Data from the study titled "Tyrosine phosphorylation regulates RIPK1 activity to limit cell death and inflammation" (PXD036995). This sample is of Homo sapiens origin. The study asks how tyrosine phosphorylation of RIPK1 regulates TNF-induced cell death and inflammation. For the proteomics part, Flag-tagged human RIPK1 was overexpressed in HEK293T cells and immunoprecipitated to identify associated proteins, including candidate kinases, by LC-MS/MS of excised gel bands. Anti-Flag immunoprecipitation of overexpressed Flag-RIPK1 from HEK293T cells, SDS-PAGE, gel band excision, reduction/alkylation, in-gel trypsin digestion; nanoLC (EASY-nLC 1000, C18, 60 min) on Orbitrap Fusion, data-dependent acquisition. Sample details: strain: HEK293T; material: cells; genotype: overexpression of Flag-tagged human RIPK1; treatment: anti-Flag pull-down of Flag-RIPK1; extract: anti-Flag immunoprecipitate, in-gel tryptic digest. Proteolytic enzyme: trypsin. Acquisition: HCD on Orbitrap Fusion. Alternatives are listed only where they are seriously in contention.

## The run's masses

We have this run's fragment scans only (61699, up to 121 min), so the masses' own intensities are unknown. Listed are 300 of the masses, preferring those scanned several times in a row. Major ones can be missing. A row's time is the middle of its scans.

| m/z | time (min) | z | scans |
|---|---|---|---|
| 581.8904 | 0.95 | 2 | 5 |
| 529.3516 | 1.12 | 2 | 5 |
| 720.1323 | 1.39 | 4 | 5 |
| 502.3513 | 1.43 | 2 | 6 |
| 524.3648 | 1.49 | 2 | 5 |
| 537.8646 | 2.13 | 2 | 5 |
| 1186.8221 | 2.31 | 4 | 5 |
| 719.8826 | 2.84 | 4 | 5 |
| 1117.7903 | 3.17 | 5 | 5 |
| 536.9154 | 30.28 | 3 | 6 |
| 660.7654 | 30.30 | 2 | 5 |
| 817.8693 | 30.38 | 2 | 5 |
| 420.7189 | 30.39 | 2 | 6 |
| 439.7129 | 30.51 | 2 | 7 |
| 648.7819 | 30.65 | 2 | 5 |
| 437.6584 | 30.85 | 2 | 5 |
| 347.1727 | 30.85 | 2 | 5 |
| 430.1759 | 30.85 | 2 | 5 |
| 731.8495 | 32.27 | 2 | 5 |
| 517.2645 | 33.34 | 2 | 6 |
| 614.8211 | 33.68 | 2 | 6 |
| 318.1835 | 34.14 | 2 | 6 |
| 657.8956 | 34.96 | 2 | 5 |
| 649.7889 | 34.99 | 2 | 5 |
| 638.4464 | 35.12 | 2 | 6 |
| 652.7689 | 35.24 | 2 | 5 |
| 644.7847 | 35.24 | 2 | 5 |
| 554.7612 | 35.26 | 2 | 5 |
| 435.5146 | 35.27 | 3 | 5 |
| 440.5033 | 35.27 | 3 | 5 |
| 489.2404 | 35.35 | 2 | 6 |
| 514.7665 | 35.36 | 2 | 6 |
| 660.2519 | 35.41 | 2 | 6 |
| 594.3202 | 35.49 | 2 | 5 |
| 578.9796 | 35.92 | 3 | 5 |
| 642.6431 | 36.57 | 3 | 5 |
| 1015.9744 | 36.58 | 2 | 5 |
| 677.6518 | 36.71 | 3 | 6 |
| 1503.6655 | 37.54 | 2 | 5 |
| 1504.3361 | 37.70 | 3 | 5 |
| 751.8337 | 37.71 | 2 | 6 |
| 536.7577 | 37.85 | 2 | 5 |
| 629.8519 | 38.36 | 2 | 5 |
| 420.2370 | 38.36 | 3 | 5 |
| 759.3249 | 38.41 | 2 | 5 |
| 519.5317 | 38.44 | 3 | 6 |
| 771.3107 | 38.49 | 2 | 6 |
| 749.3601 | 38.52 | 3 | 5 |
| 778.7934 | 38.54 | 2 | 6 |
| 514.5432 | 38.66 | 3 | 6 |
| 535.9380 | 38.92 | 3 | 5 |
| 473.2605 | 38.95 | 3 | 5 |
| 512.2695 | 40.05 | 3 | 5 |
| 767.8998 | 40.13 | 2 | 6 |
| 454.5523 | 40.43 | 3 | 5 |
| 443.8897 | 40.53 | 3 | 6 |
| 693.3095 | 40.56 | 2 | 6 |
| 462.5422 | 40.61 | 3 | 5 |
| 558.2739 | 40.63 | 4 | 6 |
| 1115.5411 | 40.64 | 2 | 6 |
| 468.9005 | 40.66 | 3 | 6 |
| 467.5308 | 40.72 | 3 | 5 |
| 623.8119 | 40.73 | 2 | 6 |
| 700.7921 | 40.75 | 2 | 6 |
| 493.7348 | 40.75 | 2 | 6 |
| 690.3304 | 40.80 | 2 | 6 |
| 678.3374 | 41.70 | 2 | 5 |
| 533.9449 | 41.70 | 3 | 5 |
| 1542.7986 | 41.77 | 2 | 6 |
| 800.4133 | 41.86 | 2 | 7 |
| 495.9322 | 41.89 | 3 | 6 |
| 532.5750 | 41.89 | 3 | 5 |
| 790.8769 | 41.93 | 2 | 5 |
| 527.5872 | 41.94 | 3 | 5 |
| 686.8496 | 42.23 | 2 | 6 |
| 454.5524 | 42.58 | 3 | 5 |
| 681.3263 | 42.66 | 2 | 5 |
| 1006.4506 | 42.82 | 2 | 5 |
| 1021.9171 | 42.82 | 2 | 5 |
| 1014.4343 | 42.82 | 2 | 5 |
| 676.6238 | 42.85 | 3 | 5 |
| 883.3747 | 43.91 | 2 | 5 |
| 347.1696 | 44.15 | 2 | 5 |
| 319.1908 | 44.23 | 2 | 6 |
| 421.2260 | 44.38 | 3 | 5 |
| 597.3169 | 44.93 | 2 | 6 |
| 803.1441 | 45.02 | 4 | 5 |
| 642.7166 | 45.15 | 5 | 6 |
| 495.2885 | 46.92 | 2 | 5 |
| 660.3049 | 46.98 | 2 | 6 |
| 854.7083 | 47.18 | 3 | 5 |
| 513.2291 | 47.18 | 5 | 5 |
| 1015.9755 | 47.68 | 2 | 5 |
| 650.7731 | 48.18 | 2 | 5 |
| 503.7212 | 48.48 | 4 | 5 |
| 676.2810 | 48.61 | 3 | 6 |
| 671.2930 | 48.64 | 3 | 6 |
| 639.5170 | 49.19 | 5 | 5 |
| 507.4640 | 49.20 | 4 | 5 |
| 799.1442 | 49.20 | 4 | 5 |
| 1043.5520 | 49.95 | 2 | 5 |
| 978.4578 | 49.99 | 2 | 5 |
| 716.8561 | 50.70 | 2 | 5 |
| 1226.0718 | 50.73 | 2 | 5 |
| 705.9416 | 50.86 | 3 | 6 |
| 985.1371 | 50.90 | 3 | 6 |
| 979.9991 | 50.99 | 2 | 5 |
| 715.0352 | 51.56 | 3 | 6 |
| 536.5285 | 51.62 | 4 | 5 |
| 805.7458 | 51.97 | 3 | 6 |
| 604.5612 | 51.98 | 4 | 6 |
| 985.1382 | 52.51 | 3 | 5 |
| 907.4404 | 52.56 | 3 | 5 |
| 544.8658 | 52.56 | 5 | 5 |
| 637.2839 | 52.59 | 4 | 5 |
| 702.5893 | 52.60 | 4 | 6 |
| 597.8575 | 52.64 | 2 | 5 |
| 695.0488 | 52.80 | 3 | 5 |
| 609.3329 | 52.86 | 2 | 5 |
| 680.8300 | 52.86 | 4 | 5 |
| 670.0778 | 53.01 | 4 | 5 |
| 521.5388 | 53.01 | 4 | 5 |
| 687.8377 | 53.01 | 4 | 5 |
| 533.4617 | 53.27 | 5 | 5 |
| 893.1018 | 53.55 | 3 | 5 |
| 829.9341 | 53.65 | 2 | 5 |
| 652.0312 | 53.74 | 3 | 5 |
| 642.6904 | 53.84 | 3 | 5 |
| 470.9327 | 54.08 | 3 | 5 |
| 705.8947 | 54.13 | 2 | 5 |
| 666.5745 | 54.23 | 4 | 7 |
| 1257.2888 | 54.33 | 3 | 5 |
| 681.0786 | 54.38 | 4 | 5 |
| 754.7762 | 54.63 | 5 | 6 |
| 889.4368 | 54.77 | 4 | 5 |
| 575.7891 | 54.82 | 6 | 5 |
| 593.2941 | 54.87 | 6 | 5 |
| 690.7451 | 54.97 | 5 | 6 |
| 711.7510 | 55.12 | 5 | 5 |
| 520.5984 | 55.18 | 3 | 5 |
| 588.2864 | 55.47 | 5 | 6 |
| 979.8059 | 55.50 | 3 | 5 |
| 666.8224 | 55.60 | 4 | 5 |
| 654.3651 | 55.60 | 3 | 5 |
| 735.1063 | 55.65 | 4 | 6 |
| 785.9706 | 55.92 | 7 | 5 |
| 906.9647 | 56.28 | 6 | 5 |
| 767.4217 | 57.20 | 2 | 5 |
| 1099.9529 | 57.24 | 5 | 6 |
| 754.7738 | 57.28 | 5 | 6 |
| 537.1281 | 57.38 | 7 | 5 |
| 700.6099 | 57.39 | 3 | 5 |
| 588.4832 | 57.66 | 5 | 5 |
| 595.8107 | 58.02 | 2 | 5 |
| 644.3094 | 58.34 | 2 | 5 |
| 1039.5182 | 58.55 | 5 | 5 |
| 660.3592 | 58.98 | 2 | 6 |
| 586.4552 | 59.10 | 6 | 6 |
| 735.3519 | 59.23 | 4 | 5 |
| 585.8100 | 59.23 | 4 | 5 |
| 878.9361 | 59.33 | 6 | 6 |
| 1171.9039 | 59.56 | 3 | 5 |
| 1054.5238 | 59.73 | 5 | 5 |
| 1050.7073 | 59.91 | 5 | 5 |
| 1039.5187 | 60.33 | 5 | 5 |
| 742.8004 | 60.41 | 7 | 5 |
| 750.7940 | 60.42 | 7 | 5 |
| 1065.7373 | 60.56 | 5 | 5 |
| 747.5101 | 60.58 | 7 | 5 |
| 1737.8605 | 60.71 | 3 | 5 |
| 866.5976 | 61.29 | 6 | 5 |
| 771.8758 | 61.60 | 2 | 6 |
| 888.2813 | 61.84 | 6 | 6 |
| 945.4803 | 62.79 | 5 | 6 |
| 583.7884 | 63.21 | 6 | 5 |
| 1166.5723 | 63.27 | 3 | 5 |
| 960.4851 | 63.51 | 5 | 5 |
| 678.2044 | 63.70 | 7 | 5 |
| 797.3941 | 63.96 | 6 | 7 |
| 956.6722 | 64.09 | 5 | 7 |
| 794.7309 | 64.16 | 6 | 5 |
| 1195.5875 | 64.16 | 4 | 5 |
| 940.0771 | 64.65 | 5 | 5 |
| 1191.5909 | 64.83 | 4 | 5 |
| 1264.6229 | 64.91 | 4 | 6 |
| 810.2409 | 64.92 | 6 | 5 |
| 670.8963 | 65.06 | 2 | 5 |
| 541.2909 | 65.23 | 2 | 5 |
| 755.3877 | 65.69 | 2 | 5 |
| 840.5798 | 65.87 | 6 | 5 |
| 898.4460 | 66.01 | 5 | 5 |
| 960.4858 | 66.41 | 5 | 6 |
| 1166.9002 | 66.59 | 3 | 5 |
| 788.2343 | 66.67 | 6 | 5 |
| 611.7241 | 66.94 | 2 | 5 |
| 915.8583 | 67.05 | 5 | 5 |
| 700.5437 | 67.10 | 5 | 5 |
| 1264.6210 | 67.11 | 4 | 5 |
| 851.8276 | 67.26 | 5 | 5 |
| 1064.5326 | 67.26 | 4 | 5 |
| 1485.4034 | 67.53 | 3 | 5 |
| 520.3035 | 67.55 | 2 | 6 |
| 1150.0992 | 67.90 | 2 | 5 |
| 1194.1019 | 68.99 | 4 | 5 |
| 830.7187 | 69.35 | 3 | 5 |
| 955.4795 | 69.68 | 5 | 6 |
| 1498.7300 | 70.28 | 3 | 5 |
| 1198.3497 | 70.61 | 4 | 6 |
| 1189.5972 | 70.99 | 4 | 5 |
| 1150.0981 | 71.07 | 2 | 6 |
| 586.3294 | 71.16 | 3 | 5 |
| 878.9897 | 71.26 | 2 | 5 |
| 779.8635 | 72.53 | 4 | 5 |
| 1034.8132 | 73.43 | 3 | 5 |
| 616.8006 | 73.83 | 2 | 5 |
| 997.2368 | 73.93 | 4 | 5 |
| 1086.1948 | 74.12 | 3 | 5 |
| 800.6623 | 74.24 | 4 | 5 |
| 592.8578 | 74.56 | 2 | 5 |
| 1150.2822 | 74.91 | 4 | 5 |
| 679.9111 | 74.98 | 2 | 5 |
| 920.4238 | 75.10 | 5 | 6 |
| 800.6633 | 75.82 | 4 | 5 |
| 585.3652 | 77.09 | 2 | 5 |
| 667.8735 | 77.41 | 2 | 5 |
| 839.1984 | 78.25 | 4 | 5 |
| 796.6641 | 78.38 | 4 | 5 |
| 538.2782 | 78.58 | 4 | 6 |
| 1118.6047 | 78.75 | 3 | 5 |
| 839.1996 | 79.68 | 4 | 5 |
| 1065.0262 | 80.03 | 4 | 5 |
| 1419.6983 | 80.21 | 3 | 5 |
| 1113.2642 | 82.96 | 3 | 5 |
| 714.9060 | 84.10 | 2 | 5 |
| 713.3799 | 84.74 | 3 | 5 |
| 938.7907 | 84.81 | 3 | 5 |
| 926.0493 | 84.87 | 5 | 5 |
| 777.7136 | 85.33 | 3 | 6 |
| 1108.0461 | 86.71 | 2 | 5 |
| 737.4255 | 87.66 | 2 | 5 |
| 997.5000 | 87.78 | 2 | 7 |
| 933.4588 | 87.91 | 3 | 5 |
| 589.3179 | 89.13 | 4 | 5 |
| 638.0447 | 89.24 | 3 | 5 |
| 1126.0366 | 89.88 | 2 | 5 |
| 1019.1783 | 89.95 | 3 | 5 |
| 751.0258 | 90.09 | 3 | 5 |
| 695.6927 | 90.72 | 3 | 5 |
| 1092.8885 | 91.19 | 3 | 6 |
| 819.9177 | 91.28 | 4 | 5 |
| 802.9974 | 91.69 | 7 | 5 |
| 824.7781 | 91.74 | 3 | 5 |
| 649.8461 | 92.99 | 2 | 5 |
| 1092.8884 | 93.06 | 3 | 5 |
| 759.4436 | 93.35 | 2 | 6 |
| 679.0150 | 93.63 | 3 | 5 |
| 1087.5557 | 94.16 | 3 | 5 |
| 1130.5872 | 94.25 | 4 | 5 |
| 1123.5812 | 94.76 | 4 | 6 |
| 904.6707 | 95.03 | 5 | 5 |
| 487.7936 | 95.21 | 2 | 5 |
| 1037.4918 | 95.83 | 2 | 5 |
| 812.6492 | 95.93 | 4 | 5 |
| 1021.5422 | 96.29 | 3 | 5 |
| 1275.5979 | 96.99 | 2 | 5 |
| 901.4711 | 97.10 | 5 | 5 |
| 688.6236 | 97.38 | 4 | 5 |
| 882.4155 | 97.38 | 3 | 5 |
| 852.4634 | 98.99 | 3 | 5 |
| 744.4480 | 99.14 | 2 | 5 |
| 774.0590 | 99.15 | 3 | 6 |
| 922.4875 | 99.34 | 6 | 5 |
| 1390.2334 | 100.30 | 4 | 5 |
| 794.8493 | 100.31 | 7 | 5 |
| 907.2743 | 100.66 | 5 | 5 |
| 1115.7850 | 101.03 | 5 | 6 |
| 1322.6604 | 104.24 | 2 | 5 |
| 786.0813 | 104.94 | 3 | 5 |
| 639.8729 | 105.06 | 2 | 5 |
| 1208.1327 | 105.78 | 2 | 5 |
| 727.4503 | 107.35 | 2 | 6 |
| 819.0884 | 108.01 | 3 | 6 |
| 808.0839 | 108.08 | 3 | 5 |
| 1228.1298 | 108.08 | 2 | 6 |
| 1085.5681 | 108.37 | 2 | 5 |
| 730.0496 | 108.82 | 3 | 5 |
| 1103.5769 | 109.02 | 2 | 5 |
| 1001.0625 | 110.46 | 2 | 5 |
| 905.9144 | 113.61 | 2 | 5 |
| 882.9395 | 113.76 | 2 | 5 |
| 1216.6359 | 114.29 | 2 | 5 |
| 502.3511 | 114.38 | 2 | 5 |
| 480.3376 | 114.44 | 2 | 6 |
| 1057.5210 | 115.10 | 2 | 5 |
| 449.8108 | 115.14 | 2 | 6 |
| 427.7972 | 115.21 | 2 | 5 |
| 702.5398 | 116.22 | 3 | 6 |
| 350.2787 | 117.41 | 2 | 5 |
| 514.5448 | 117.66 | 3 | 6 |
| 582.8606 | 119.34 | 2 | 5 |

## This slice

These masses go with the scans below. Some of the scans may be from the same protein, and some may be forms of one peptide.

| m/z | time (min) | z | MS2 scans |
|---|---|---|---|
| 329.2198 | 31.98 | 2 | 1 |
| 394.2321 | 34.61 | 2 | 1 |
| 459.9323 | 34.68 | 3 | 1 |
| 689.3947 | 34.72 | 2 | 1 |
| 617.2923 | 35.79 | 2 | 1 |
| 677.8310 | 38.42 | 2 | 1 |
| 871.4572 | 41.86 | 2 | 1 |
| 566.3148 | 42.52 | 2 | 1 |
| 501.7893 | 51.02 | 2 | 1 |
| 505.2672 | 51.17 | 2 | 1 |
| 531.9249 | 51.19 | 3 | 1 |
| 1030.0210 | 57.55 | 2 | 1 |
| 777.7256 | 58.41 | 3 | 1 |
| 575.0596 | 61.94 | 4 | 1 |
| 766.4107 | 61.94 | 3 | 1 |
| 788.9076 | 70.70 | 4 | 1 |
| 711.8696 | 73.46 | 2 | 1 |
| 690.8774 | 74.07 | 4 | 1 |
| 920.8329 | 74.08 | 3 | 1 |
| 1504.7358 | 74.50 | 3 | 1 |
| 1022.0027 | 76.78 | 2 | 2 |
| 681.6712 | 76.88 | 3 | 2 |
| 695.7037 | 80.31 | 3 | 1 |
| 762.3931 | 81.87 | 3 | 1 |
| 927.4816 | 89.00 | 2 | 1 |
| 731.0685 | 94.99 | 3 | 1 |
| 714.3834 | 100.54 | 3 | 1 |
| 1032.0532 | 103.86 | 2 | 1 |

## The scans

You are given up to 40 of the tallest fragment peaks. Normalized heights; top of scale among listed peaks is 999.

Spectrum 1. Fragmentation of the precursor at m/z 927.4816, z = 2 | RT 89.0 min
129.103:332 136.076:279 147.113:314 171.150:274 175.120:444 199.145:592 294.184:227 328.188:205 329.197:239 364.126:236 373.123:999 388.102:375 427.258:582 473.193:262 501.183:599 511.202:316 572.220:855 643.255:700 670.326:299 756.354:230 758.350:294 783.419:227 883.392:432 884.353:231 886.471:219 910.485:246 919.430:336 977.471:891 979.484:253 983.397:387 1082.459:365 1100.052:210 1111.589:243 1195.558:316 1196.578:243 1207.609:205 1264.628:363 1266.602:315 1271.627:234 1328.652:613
Interpreted peaks: 147.113 (y1), 670.326 (y6), 783.419 (y7), 1111.589 (y11), 1271.627 (y12), 1328.652 (y13), 199.145 (b2), 427.258 (b4), 129.103 (y1-H2O), 171.150 (a2), 328.188 (int. VLD)
Sequence: VVLDVGC(cam)GTGILSM(ox)FAAK - probable, 90%
From: Protein arginine N-methyltransferase 3 (PRMT3, O60678)

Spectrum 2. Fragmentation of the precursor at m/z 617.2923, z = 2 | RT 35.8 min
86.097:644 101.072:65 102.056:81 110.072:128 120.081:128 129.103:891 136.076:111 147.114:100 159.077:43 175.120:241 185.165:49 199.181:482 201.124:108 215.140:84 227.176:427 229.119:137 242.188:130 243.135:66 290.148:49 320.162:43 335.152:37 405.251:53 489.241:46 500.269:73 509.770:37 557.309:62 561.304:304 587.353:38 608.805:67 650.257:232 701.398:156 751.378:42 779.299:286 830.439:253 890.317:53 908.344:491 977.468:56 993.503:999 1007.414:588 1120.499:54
Interpreted peaks: 175.120 (y1), 290.148 (y2), 650.257 (y5), 779.299 (y6), 908.344 (y7), 1007.414 (y8), 1120.499 (y9), 227.176 (b2), 199.181 (a2), 201.124 (int. VE-CO), 229.119 (int. VE), 86.097 (imm(L/I)), 102.056 (imm(E))
Sequence: LLVEEGC(pam)EDR - favoured, 70%
From: N-acetyltaurine hydrolase (PTER, Q96BW5), if the peptide is right

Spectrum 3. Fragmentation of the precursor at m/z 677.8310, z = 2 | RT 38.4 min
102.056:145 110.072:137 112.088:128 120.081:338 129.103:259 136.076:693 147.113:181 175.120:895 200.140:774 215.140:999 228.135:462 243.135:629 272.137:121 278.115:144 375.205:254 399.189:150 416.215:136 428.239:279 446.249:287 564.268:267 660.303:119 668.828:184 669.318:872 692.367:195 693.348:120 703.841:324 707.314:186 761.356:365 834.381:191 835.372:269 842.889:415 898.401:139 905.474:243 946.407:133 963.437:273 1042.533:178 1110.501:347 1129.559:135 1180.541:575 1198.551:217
Interpreted peaks: 175.120 (y1), 446.249 (y3), 564.268 (y8^2+), 228.135 (b2), 375.205 (b3), 1180.541 (b9), 272.137 (y2-H2O), 428.239 (y3-H2O), 707.314 (y5-NH3), 835.372 (y6-NH3), 963.437 (y7-NH3), 1110.501 (y8-NH3), 200.140 (a2), 668.828 (precursor-H2O^2+), 669.318 (precursor-NH3^2+), 112.088 (imm(R-NH3)), 120.081 (imm(F)), 136.076 (imm(Y))
Sequence: NLFQQYDRDR - probable, 90%
From: Peflin (PEF1, Q9UBV8)

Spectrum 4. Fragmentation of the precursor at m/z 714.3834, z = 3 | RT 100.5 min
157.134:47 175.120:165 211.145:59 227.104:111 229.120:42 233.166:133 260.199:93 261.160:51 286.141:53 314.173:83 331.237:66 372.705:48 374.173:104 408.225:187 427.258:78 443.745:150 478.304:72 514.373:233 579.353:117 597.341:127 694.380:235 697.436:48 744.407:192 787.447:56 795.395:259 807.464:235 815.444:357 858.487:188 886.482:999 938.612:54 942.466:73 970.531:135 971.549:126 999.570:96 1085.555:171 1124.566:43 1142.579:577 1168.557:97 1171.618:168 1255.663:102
Interpreted peaks: 260.199 (y2), 331.237 (y3), 478.304 (y4), 579.353 (y5), 694.380 (y6), 807.464 (y7), 970.531 (y8), 1085.555 (y9), 1142.579 (y10), 1255.663 (y11), 597.341 (b5), 744.407 (b6), 372.705 (b6^2+), 815.444 (b7), 408.225 (b7^2+), 886.482 (b8), 443.745 (b8^2+), 999.570 (b9), 1171.618 (b11), 1124.566 (y10-H2O), 787.447 (a7), 858.487 (a8), 211.145 (int. PL), 229.120 (int. LD), 286.141 (int. IGD)
Sequence: TRPLEFAAIGDYLDTFALK - secure, 99%
From: Sorting nexin-30 (SNX30, Q5VWJ9)

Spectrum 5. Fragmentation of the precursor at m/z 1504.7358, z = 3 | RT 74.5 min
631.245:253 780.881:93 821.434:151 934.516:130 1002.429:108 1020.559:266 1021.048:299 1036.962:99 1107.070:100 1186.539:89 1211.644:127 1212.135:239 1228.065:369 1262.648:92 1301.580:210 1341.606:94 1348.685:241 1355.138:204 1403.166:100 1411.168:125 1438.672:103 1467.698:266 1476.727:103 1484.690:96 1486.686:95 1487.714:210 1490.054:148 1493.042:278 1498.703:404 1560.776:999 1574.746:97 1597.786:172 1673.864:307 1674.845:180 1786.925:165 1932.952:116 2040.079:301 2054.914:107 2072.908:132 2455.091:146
Interpreted peaks: -
Sequence: unassigned

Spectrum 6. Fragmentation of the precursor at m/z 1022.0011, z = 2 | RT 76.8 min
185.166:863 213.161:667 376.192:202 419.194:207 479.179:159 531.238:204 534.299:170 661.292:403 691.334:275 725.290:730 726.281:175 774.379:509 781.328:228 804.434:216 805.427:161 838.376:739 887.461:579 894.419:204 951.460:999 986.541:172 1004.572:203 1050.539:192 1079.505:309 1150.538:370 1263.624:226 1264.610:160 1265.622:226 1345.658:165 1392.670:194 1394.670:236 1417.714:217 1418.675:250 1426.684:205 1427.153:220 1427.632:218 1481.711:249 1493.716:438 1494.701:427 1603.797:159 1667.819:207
Interpreted peaks: 531.238 (y4), 781.328 (y6), 894.419 (y7), 1079.505 (y9), 1150.538 (y10), 1263.624 (y11), 1392.670 (y12), 1493.716 (y13), 419.194 (b4-H2O)
Sequence: TATYITELANALSYC(cam)HSK - probable, 90%
From: Aurora kinase A (AURKA, O14965)
Apparently also in the isolation window: VLYDAEISQIHQSVTDTNVILSM(ox)DNSR, 3+, precursor 1022.17. Ions: 213.161 (b2), 691.334 (b6), 725.290 (y6), 838.376 (y7), 951.460 (y8), 1050.539 (y9), 1265.622 (y11)

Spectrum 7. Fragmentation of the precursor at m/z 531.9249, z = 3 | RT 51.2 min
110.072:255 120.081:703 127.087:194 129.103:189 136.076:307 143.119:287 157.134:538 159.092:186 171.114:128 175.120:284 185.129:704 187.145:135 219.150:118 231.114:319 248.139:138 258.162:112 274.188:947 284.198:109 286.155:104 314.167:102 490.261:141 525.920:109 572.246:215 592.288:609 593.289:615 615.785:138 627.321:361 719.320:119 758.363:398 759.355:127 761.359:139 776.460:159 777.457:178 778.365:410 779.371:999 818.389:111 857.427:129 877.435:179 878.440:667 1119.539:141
Interpreted peaks: 175.120 (y1), 274.188 (y2), 490.261 (y4), 627.321 (y5), 314.167 (y5^2+), 758.363 (y6), 857.427 (y7), 1119.539 (y9), 615.785 (y10-NH3^2+), 572.246 (b5-H2O), 719.320 (b6-H2O), 818.389 (b7-H2O), 248.139 (a2), 525.920 (precursor-H2O^3+), 110.072 (imm(H)), 120.081 (imm(F))
Sequence: QFAQDFVMHTDVR - secure, 99%
From: Protein arginine N-methyltransferase 3 (PRMT3, O60678)
Apparently also in the isolation window: AIVWGMQTR, 2+, precursor 531.29. Ions: 185.129 (b2), 284.198 (b3), 592.288 (y5), 778.365 (y6), 877.435 (y7)

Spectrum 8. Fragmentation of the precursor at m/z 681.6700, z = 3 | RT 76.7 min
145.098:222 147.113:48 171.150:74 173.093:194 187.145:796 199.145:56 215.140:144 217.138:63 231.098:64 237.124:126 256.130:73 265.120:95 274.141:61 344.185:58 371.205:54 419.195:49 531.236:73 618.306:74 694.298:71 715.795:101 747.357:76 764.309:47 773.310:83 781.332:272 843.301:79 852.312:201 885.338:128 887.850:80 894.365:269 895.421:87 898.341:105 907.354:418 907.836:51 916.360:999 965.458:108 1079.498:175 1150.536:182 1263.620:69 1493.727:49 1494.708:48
The same neutral mass as scan 6, at another charge and at about the same time. Shared peaks include scan 6's y4, y6, y9, y10 and y11.
Interpreted peaks: 147.113 (y1), 371.205 (y3), 531.236 (y4), 694.298 (y5), 781.332 (y6), 965.458 (y8), 1079.498 (y9), 1150.536 (y10), 1263.620 (y11), 747.357 (y13^2+), 173.093 (b2), 274.141 (b3), 764.309 (y6-NH3), 256.130 (b3-H2O), 419.195 (b4-H2O), 145.098 (a2), 344.185 (int. ITE)
Sequence: TATYITELANALSYC(cam)HSK - secure, 99%
From: Aurora kinase A (AURKA, O14965)

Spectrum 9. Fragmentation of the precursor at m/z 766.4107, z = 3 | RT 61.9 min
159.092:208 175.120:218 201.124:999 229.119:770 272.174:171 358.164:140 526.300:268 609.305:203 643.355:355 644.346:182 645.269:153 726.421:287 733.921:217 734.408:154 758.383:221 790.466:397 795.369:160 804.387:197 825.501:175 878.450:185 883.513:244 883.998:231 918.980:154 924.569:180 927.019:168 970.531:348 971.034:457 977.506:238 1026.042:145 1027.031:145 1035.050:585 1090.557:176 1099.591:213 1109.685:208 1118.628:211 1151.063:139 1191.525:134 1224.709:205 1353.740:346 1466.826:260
Interpreted peaks: 526.300 (y4), 726.421 (y6), 825.501 (y7), 924.569 (y8), 1109.685 (y10), 1224.709 (y11), 1353.740 (y12), 1466.826 (y13), 733.921 (y13^2+), 790.466 (y14^2+), 883.513 (y15^2+), 927.019 (y16^2+), 970.531 (y17^2+), 1035.050 (y18^2+), 1099.591 (y19^2+), 229.119 (b2), 358.164 (b3), 1026.042 (y18-H2O^2+), 1090.557 (y19-H2O^2+), 201.124 (a2), 159.092 (imm(W)), 971.034 (y17^2+ iso1)
Sequence: VEESSWLIEDGKVVTVHLEK - secure, 99%
From: Nuclear migration protein nudC (NUDC, Q9Y266)

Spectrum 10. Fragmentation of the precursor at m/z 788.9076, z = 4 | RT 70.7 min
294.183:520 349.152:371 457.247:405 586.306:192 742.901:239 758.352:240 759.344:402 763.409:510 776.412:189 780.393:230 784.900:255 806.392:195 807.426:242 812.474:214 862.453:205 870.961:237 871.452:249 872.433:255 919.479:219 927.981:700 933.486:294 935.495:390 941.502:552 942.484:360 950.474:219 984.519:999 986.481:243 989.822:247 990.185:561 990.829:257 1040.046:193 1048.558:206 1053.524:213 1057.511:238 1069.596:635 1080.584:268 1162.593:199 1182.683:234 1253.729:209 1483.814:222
Interpreted peaks: 294.183 (y2), 457.247 (y3), 941.502 (y7), 1069.596 (y8), 1182.683 (y9), 1253.729 (y10), 1483.814 (y12), 870.961 (y14^2+), 927.981 (y15^2+), 984.519 (y16^2+), 1048.558 (y17^2+), 935.495 (y23^3+), 349.152 (b3), 1057.511 (b9), 862.453 (y14-NH3^2+), 919.479 (y15-NH3^2+), 1040.046 (y17-NH3^2+)
Sequence: NAYSHKENLQLNQETEAIKEELLYFK - secure, 99%
From: N-acetyltaurine hydrolase (PTER, Q96BW5)

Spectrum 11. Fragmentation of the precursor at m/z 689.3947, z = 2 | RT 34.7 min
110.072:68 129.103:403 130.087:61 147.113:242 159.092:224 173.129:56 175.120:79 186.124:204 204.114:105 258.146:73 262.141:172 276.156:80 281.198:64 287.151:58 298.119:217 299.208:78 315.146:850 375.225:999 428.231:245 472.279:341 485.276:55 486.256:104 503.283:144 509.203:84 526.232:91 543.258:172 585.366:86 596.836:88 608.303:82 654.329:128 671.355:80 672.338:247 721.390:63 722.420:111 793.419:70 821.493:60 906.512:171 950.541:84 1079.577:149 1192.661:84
Interpreted peaks: 147.113 (y1), 276.156 (y2), 375.225 (y3), 472.279 (y4), 585.366 (y5), 722.420 (y6), 821.493 (y7), 950.541 (y8), 1079.577 (y9), 1192.661 (y10), 596.836 (y10^2+), 186.124 (b2), 299.208 (b3), 793.419 (b7), 906.512 (b8), 129.103 (y1-H2O), 130.087 (y1-NH3), 258.146 (y2-H2O), 281.198 (b3-H2O), 110.072 (imm(H))
Sequence: GKIEEVHLPVEK - secure, 99%
From: Protein arginine N-methyltransferase 3 (PRMT3, O60678)

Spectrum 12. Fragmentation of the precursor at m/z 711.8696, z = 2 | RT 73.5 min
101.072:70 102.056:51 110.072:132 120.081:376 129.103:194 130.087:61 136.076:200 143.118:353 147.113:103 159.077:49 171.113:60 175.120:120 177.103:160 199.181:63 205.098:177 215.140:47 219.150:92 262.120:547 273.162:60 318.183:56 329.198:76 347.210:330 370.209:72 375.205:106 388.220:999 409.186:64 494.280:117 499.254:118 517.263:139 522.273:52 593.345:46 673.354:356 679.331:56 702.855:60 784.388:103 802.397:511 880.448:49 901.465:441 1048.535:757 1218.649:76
Interpreted peaks: 147.113 (y1), 388.220 (y4), 517.263 (y5), 673.354 (y7), 802.397 (y8), 901.465 (y9), 1048.535 (y10), 1218.649 (y12), 205.098 (b2), 262.120 (b3), 375.205 (b4), 522.273 (b5), 129.103 (y1-H2O), 130.087 (y1-NH3), 370.209 (y4-H2O), 499.254 (y5-H2O), 784.388 (y8-H2O), 177.103 (a2), 347.210 (a4), 494.280 (a5), 143.118 (int. GI-CO), 171.113 (int. GI), 318.183 (int. FGI), 102.056 (imm(E)), 120.081 (imm(F))
Sequence: GFGIFVEGVEPGSK - secure, 99%
From: Rap guanine nucleotide exchange factor 6 (RAPGEF6, Q8TEU7)

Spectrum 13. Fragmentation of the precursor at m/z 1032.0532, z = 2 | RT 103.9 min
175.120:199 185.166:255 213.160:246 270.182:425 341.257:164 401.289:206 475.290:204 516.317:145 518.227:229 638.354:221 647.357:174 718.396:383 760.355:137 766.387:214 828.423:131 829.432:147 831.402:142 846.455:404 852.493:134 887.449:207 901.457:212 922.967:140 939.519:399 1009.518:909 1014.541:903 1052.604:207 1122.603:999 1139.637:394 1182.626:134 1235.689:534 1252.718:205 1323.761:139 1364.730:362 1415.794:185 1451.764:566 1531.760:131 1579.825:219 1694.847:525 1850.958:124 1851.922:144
Interpreted peaks: 175.120 (y1), 401.289 (y3), 516.317 (y4), 647.357 (y5), 718.396 (y6), 846.455 (y7), 1009.518 (y8), 1122.603 (y9), 1235.689 (y10), 1364.730 (y11), 1451.764 (y12), 1579.825 (y13), 1694.847 (y14), 213.160 (b2), 270.182 (b3), 829.432 (y7-NH3), 185.166 (a2)
Sequence: VLGVDQSEILYQAMDIIR - secure, 99%
From: Protein arginine N-methyltransferase 3 (PRMT3, O60678)

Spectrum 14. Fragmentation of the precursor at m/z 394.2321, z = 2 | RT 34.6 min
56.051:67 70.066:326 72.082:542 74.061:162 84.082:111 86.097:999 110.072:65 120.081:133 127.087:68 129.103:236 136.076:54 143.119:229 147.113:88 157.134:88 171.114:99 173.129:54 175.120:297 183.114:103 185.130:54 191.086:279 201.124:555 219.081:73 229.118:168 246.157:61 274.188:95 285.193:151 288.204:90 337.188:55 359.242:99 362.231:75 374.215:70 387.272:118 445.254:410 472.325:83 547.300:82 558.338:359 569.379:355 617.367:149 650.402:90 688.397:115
Interpreted peaks: 175.120 (y1), 246.157 (y2), 374.215 (y3), 445.254 (y4), 558.338 (y5), 229.118 (b2), 201.124 (a2), 86.097 (imm(L/I))
Sequence: DLIAQAR via the M+1 peak - probable, 90% / M(ox)AAPILR - outside chance, 10%
From: Nucleolar RNA helicase 2 (DDX21, Q9NR30) (or a close relative)

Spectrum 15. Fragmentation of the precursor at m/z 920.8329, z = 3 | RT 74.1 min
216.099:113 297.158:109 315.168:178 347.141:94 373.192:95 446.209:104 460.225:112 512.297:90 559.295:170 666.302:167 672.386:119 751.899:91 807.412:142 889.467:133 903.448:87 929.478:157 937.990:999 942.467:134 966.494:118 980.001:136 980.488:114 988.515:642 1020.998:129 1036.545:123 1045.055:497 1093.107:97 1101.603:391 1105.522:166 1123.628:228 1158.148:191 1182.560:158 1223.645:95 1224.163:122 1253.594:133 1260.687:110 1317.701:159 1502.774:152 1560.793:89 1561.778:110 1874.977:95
Interpreted peaks: 512.297 (y4), 1123.628 (y10), 1260.687 (y11), 1317.701 (y12), 751.899 (y14^2+), 889.467 (y16^2+), 1874.977 (y17), 937.990 (y17^2+), 988.515 (y18^2+), 1045.055 (y19^2+), 1101.603 (y20^2+), 1158.148 (y21^2+), 315.168 (b3), 446.209 (b4), 559.295 (b5), 807.412 (y15-NH3^2+), 929.478 (y17-NH3^2+), 980.001 (y18-NH3^2+), 1036.545 (y19-NH3^2+), 297.158 (b3-H2O), 216.099 (int. SQ), 347.141 (int. SQM), 373.192 (int. QML), 460.225 (int. SQML)
Sequence: VSQMLILTPFQGQGHGAQLLETVHR - secure, 99%
From: Histone acetyltransferase type B catalytic subunit (HAT1, O14929)

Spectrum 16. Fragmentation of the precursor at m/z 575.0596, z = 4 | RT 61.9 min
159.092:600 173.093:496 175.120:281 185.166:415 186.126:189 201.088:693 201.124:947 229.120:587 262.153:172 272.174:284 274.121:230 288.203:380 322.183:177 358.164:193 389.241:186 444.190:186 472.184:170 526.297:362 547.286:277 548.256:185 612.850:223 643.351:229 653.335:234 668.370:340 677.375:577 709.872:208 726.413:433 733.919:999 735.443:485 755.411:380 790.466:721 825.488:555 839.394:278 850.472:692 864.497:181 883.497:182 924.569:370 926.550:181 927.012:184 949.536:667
The same neutral mass as scan 9, in a different charge state and at about the same time. Recurring here: that scan's y4, y6, y7, y8, y13^2+, y14^2+, y15^2+ and y16^2+.
Interpreted peaks: 389.241 (y3), 526.297 (y4), 726.413 (y6), 825.488 (y7), 924.569 (y8), 612.850 (y11^2+), 677.375 (y12^2+), 733.919 (y13^2+), 790.466 (y14^2+), 883.497 (y15^2+), 927.012 (y16^2+), 229.120 (b2), 358.164 (b3), 668.370 (y12-H2O^2+), 201.124 (a2), 186.126 (int. GK), 274.121 (int. SW), 159.092 (imm(W))
Sequence: VEESSWLIEDGKVVTVHLEK - secure, 99%
From: Nuclear migration protein nudC (NUDC, Q9Y266)

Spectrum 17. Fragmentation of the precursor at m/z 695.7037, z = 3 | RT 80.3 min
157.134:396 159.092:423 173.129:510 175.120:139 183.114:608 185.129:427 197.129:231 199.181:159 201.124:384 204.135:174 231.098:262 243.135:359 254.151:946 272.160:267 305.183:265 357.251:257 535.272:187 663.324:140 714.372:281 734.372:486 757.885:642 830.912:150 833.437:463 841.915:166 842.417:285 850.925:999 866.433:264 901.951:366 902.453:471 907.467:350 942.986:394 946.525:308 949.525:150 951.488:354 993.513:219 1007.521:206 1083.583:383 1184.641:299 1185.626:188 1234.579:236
Interpreted peaks: 204.135 (y2), 305.183 (y3), 535.272 (y5), 663.324 (y6), 734.372 (y7), 833.437 (y8), 946.525 (y9), 1083.583 (y10), 1184.641 (y11), 714.372 (y13^2+), 757.885 (y14^2+), 850.925 (y15^2+), 907.467 (y16^2+), 942.986 (y17^2+), 993.513 (y18^2+), 201.124 (b2), 272.160 (b3), 841.915 (y15-H2O^2+), 842.417 (y15-NH3^2+), 183.114 (b2-H2O), 254.151 (b3-H2O), 173.129 (a2), 157.134 (int. AI-CO), 185.129 (int. AI), 231.098 (int. TE), 159.092 (imm(W))
Sequence: VTAIWSGWTHLVAQTETGK - secure, 99%
From: Secretion-regulating guanine nucleotide exchange factor (SERGEF, Q9UGK8)

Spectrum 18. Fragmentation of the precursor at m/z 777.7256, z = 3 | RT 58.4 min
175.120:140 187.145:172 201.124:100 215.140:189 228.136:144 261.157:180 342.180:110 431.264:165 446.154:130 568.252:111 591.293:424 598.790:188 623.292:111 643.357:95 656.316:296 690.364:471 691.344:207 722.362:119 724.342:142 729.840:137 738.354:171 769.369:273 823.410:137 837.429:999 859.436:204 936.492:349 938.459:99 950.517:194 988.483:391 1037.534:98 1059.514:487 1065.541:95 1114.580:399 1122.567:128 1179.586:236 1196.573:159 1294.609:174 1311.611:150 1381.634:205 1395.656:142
Interpreted peaks: 261.157 (y2), 431.264 (y4), 591.293 (y5), 690.364 (y6), 950.517 (y8), 1065.541 (y9), 1122.567 (y10), 1179.586 (y11), 1294.609 (y12), 1395.656 (y13), 215.140 (b2), 738.354 (b9), 837.429 (b10), 936.492 (b11), 1037.534 (b12), 1381.634 (b16), 187.145 (a2), 201.124 (int. VT), 228.136 (int. LN)
Sequence: ITGGGGHSAVVTDGGDLFVC(cam)GLNK - secure, 99%
From: Secretion-regulating guanine nucleotide exchange factor (SERGEF, Q9UGK8)

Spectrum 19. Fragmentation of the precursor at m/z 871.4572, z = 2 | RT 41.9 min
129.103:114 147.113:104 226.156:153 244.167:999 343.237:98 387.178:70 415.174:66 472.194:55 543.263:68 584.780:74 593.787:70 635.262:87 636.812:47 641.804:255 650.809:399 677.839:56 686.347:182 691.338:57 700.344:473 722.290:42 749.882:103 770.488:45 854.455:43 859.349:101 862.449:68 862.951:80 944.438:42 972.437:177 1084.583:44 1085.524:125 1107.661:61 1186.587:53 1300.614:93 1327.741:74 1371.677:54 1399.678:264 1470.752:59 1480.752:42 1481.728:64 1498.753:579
Interpreted peaks: 147.113 (y1), 244.167 (y2), 343.237 (y3), 770.488 (y7), 1107.661 (y10), 1327.741 (y12), 415.174 (b4), 472.194 (b5), 635.262 (b6), 722.290 (b7), 859.349 (b8), 972.437 (b9), 1085.524 (b10), 543.263 (b10^2+), 1186.587 (b11), 593.787 (b11^2+), 1300.614 (b12), 650.809 (b12^2+), 1399.678 (b13), 700.344 (b13^2+), 1498.753 (b14), 749.882 (b14^2+), 129.103 (y1-H2O), 226.156 (y2-H2O), 584.780 (b11-H2O^2+), 641.804 (b12-H2O^2+), 691.338 (b13-H2O^2+), 1480.752 (b14-H2O), 1481.728 (b14-NH3), 387.178 (a4), 944.438 (a9), 1470.752 (a14), 862.449 (precursor-H2O^2+), 862.951 (precursor-NH3^2+)
Sequence: YGGHGYSHILTNVVPK - secure, 99%
From: N-acetyltaurine hydrolase (PTER, Q96BW5)

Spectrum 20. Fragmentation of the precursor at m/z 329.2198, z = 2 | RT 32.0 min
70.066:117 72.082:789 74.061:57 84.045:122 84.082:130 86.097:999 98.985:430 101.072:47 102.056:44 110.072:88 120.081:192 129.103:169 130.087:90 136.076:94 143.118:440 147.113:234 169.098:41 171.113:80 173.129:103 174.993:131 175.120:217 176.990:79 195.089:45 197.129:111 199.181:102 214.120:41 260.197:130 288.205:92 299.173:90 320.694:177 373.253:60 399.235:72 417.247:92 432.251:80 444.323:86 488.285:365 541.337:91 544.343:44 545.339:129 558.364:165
Interpreted peaks: 147.113 (y1), 544.343 (y6), 171.113 (b2), 129.103 (y1-H2O), 130.087 (y1-NH3), 143.118 (a2), 299.173 (int. GALG), 72.082 (imm(V)), 84.082 (imm(K-NH3)), 86.097 (imm(L/I))
Sequence: IGALGVK - favoured, 65%
From: Uncharacterized protein KIAA1755 (KIAA1755, Q5JYT7), if the peptide is right

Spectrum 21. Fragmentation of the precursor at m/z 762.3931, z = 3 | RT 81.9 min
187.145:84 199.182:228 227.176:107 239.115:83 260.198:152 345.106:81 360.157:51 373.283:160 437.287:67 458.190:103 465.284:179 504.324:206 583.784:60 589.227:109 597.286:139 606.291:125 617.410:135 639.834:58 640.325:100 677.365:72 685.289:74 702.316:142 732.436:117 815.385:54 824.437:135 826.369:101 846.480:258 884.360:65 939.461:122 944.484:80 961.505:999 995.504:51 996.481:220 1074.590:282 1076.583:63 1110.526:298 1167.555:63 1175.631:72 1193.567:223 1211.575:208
Interpreted peaks: 260.198 (y2), 373.283 (y3), 187.145 (y3^2+), 583.784 (b11^2+), 640.325 (b12^2+)
Sequence: (cam)-STSPGKYPHPGLADFADNLIK - outside chance, 10% / STSPGK(cam)YPHPGLADFADNLIK - outside chance, 10% / STSPGKYPH(cam)PGLADFADNLIK - outside chance, 10% / LLEATPTDSC(cam)GYFRETIRR - outside chance, 5%
From: Rho guanine nucleotide exchange factor TIAM2 (TIAM2, Q8IVF5), if the peptide is right

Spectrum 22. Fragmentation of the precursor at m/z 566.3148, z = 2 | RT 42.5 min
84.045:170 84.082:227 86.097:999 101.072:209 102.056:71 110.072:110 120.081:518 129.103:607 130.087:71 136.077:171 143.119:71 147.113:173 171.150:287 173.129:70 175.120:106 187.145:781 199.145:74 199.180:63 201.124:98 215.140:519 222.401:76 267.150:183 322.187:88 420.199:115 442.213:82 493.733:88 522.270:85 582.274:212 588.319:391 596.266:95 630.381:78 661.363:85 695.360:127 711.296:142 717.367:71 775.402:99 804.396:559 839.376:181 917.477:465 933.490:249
Interpreted peaks: 147.113 (y1), 588.319 (y5), 717.367 (y6), 804.396 (y7), 917.477 (y8), 215.140 (b2), 129.103 (y1-H2O), 130.087 (y1-NH3), 187.145 (a2), 173.129 (int. IS-CO), 201.124 (int. IS), 442.213 (int. PC(pam)GI), 84.045 (imm(E-H2O)), 84.082 (imm(K-NH3)), 86.097 (imm(L/I)), 102.056 (imm(E))
Sequence: TLISEPC(pam)GIK - favoured, 70%
From: Protein arginine N-methyltransferase 3 (PRMT3, O60678), if the peptide is right

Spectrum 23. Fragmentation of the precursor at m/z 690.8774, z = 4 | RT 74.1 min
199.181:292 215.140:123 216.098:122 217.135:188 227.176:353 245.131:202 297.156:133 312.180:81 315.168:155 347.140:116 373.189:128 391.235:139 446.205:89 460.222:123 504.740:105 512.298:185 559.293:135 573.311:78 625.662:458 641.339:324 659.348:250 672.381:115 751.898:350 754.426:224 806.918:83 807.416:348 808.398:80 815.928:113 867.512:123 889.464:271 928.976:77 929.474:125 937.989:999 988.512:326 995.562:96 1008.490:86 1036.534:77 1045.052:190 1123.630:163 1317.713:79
The same neutral mass as scan 15, at another charge and at about the same time. Shared peaks include scan 15's y4, y10, y12, y14^2+, y16^2+, y17^2+, y18^2+ and y19^2+.
Interpreted peaks: 312.180 (y2), 512.298 (y4), 641.339 (y5), 754.426 (y6), 867.512 (y7), 995.562 (y8), 1123.630 (y10), 1317.713 (y12), 751.898 (y14^2+), 815.928 (y15^2+), 889.464 (y16^2+), 937.989 (y17^2+), 625.662 (y17^3+), 988.512 (y18^2+), 1045.052 (y19^2+), 315.168 (b3), 446.205 (b4), 559.293 (b5), 672.381 (b6), 806.918 (y15-H2O^2+), 807.416 (y15-NH3^2+), 928.976 (y17-H2O^2+), 929.474 (y17-NH3^2+), 1036.534 (y19-NH3^2+), 297.156 (b3-H2O), 199.181 (int. LI-CO), 215.140 (int. LT), 216.098 (int. SQ), 227.176 (int. LI), 245.131 (int. ML), 347.140 (int. SQM), 373.189 (int. PFQ), 460.222 (int. SQML)
Sequence: VSQMLILTPFQGQGHGAQLLETVHR - secure, 99%
From: Histone acetyltransferase type B catalytic subunit (HAT1, O14929)

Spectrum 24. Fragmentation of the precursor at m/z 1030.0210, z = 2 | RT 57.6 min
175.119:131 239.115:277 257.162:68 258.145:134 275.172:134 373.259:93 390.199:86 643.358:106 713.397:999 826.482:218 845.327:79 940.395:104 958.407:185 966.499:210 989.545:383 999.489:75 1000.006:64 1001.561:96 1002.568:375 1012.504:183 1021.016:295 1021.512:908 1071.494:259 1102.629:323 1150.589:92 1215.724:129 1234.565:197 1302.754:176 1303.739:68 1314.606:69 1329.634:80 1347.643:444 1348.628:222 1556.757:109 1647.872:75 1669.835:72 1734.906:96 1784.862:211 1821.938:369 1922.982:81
Interpreted peaks: 275.172 (y2), 390.199 (y3), 1314.606 (b11), 1556.757 (b13), 1669.835 (b14), 1784.862 (b15), 257.162 (y2-H2O), 258.145 (y2-NH3), 1021.016 (precursor-H2O^2+), 1021.512 (precursor-NH3^2+)
Sequence: ELTDEEAERLQLEIDQK - probable, 90%
From: Nuclear migration protein nudC (NUDC, Q9Y266)

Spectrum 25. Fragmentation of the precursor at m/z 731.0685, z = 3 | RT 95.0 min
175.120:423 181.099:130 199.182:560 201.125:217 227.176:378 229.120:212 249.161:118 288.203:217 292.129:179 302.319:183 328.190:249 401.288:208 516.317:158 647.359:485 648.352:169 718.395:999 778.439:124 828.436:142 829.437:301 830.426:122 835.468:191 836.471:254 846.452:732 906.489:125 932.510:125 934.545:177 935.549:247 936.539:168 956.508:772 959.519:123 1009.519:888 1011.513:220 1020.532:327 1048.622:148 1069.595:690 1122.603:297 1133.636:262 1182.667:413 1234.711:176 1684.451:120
Compared with scan 13, this peptide measures about 128.09 Da heavier. Recurring here: scan 13's y1, y3, y4, y5, y6, y7, y8 and y9.
Interpreted peaks: 175.120 (y1), 288.203 (y2), 401.288 (y3), 516.317 (y4), 647.359 (y5), 718.395 (y6), 846.452 (y7), 1009.519 (y8), 1122.603 (y9), 956.508 (b9), 1069.595 (b10), 1182.667 (b11), 828.436 (y7-H2O), 199.182 (int. IL-CO), 201.125 (int. DI-CO), 227.176 (int. IL), 229.120 (int. DI), 292.129 (int. YQ)
Sequence: KVLGVDQSEILYQAMDIIR - secure, 99%
From: Protein arginine N-methyltransferase 3 (PRMT3, O60678)

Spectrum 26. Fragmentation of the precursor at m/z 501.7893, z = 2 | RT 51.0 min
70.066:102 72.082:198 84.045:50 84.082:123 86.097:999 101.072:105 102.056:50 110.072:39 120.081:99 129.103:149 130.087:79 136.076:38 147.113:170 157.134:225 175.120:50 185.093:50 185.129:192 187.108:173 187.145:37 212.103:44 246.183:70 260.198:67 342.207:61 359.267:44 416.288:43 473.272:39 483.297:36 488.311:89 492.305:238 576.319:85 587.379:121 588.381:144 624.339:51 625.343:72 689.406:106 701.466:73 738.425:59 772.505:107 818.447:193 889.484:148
Interpreted peaks: 147.113 (y1), 260.198 (y2), 359.267 (y3), 416.288 (y4), 576.319 (y5), 689.406 (y6), 818.447 (y7), 889.484 (y8), 185.129 (b2), 129.103 (y1-H2O), 130.087 (y1-NH3), 157.134 (a2), 72.082 (imm(V)), 84.045 (imm(E-H2O)), 84.082 (imm(K-NH3)), 86.097 (imm(L/I)), 102.056 (imm(E))
Sequence: LAELC(cam)GVLK - secure, 99%
From: Importin-4 (IPO4, Q8TEX9)

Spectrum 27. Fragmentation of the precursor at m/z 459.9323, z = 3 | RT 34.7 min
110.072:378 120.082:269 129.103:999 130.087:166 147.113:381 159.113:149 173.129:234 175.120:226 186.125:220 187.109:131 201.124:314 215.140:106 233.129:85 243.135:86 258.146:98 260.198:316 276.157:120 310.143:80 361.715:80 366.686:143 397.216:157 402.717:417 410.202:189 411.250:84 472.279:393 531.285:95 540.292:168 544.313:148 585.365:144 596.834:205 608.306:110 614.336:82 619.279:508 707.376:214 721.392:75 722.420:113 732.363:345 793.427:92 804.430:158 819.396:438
The same neutral mass as scan 11, in a different charge state and at about the same time. Shared peaks include scan 11's b2, b7, y1, y2, y4, y5, y6 and y10^2+.
Interpreted peaks: 147.113 (y1), 276.157 (y2), 472.279 (y4), 585.365 (y5), 722.420 (y6), 361.715 (y6^2+), 411.250 (y7^2+), 540.292 (y9^2+), 596.834 (y10^2+), 186.125 (b2), 793.427 (b7), 397.216 (b7^2+), 129.103 (y1-H2O), 130.087 (y1-NH3), 258.146 (y2-H2O), 531.285 (y9-H2O^2+), 110.072 (imm(H))
Sequence: GKIEEVHLPVEK - secure, 99%
From: Protein arginine N-methyltransferase 3 (PRMT3, O60678)

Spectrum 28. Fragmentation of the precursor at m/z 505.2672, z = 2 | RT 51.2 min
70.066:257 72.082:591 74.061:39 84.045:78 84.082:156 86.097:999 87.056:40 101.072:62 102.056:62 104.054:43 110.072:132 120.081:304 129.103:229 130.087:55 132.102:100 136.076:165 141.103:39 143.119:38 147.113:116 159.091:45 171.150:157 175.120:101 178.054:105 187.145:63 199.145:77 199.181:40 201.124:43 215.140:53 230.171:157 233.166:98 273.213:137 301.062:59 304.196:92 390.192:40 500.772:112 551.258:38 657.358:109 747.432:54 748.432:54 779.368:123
Interpreted peaks: 175.120 (y1), 201.124 (b2), 657.358 (b6-H2O), 72.082 (imm(V)), 86.097 (imm(L/I)), 120.081 (imm(F))
Sequence: ISDVFLC(cam)R - outside chance, 30%
From: Phosphatidylinositol 4-phosphate 3-kinase C2 domain-containing subunit beta (PIK3C2B, O00750), if the peptide is right

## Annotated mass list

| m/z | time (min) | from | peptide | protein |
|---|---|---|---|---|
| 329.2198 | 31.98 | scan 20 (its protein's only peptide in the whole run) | IGALGVK (uncertain) | KIAA1755, if the peptide is right (rests on one peptide) |
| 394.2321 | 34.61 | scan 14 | DLIAQAR via the M+1 peak | DDX21 (or a close relative) |
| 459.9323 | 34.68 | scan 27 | GKIEEVHLPVEK | PRMT3 |
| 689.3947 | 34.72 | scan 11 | GKIEEVHLPVEK | PRMT3 |
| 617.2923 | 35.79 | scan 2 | LLVEEGC(pam)EDR (uncertain) | PTER, if the peptide is right |
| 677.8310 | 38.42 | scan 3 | NLFQQYDRDR | PEF1 |
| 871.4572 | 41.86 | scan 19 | YGGHGYSHILTNVVPK | PTER |
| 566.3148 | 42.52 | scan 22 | TLISEPC(pam)GIK (uncertain) | PRMT3, if the peptide is right |
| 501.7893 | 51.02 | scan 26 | LAELC(cam)GVLK | IPO4 |
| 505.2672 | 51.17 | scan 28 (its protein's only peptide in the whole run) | ISDVFLC(cam)R (only a guess) | PIK3C2B, if the peptide is right (rests on one peptide) |
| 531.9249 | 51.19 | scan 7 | QFAQDFVMHTDVR | PRMT3 |
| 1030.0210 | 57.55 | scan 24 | ELTDEEAERLQLEIDQK | NUDC |
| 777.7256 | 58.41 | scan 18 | ITGGGGHSAVVTDGGDLFVC(cam)GLNK | SERGEF |
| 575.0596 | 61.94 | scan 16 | VEESSWLIEDGKVVTVHLEK | NUDC |
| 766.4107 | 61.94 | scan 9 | VEESSWLIEDGKVVTVHLEK | NUDC |
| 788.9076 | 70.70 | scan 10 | NAYSHKENLQLNQETEAIKEELLYFK | PTER |
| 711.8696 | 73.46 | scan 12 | GFGIFVEGVEPGSK | RAPGEF6 |
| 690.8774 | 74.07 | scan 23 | VSQMLILTPFQGQGHGAQLLETVHR | HAT1 |
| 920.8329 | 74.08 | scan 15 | VSQMLILTPFQGQGHGAQLLETVHR | HAT1 |
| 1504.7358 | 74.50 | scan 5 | unlabelled | - |
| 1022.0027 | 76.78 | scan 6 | TATYITELANALSYC(cam)HSK | AURKA |
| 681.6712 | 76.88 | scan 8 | TATYITELANALSYC(cam)HSK | AURKA |
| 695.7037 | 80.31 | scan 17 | VTAIWSGWTHLVAQTETGK | SERGEF |
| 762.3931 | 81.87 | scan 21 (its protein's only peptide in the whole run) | (cam)-STSPGKYPHPGLADFADNLIK (only a guess) | TIAM2, if the peptide is right (rests on one peptide) |
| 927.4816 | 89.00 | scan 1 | VVLDVGC(cam)GTGILSM(ox)FAAK | PRMT3 |
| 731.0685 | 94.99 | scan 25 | KVLGVDQSEILYQAMDIIR | PRMT3 |
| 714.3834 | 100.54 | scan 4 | TRPLEFAAIGDYLDTFALK | SNX30 |
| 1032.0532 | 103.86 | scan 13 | VLGVDQSEILYQAMDIIR | PRMT3 |

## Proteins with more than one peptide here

- Scans 1, 7, 11, 13, 25 and 27: 5 peptides of Protein arginine N-methyltransferase 3 (PRMT3, O60678). These scans cover residues 188-200, 258-275, 280-298 and 311-322 of its 531 residues. Scan 22 may belong here too.
- Scans 9, 16 and 24: 2 peptides of Nuclear migration protein nudC (NUDC, Q9Y266). These scans cover residues 106-122 and 228-247 of its 331 residues.
- Scans 10 and 19: 2 peptides of N-acetyltaurine hydrolase (PTER, Q96BW5). These scans cover residues 63-88 and 308-323 of its 349 residues. Scan 2 may belong here too.
- Scans 17 and 18: 2 peptides of Secretion-regulating guanine nucleotide exchange factor (SERGEF, Q9UGK8). These scans cover residues 54-77 and 267-285 of its 458 residues.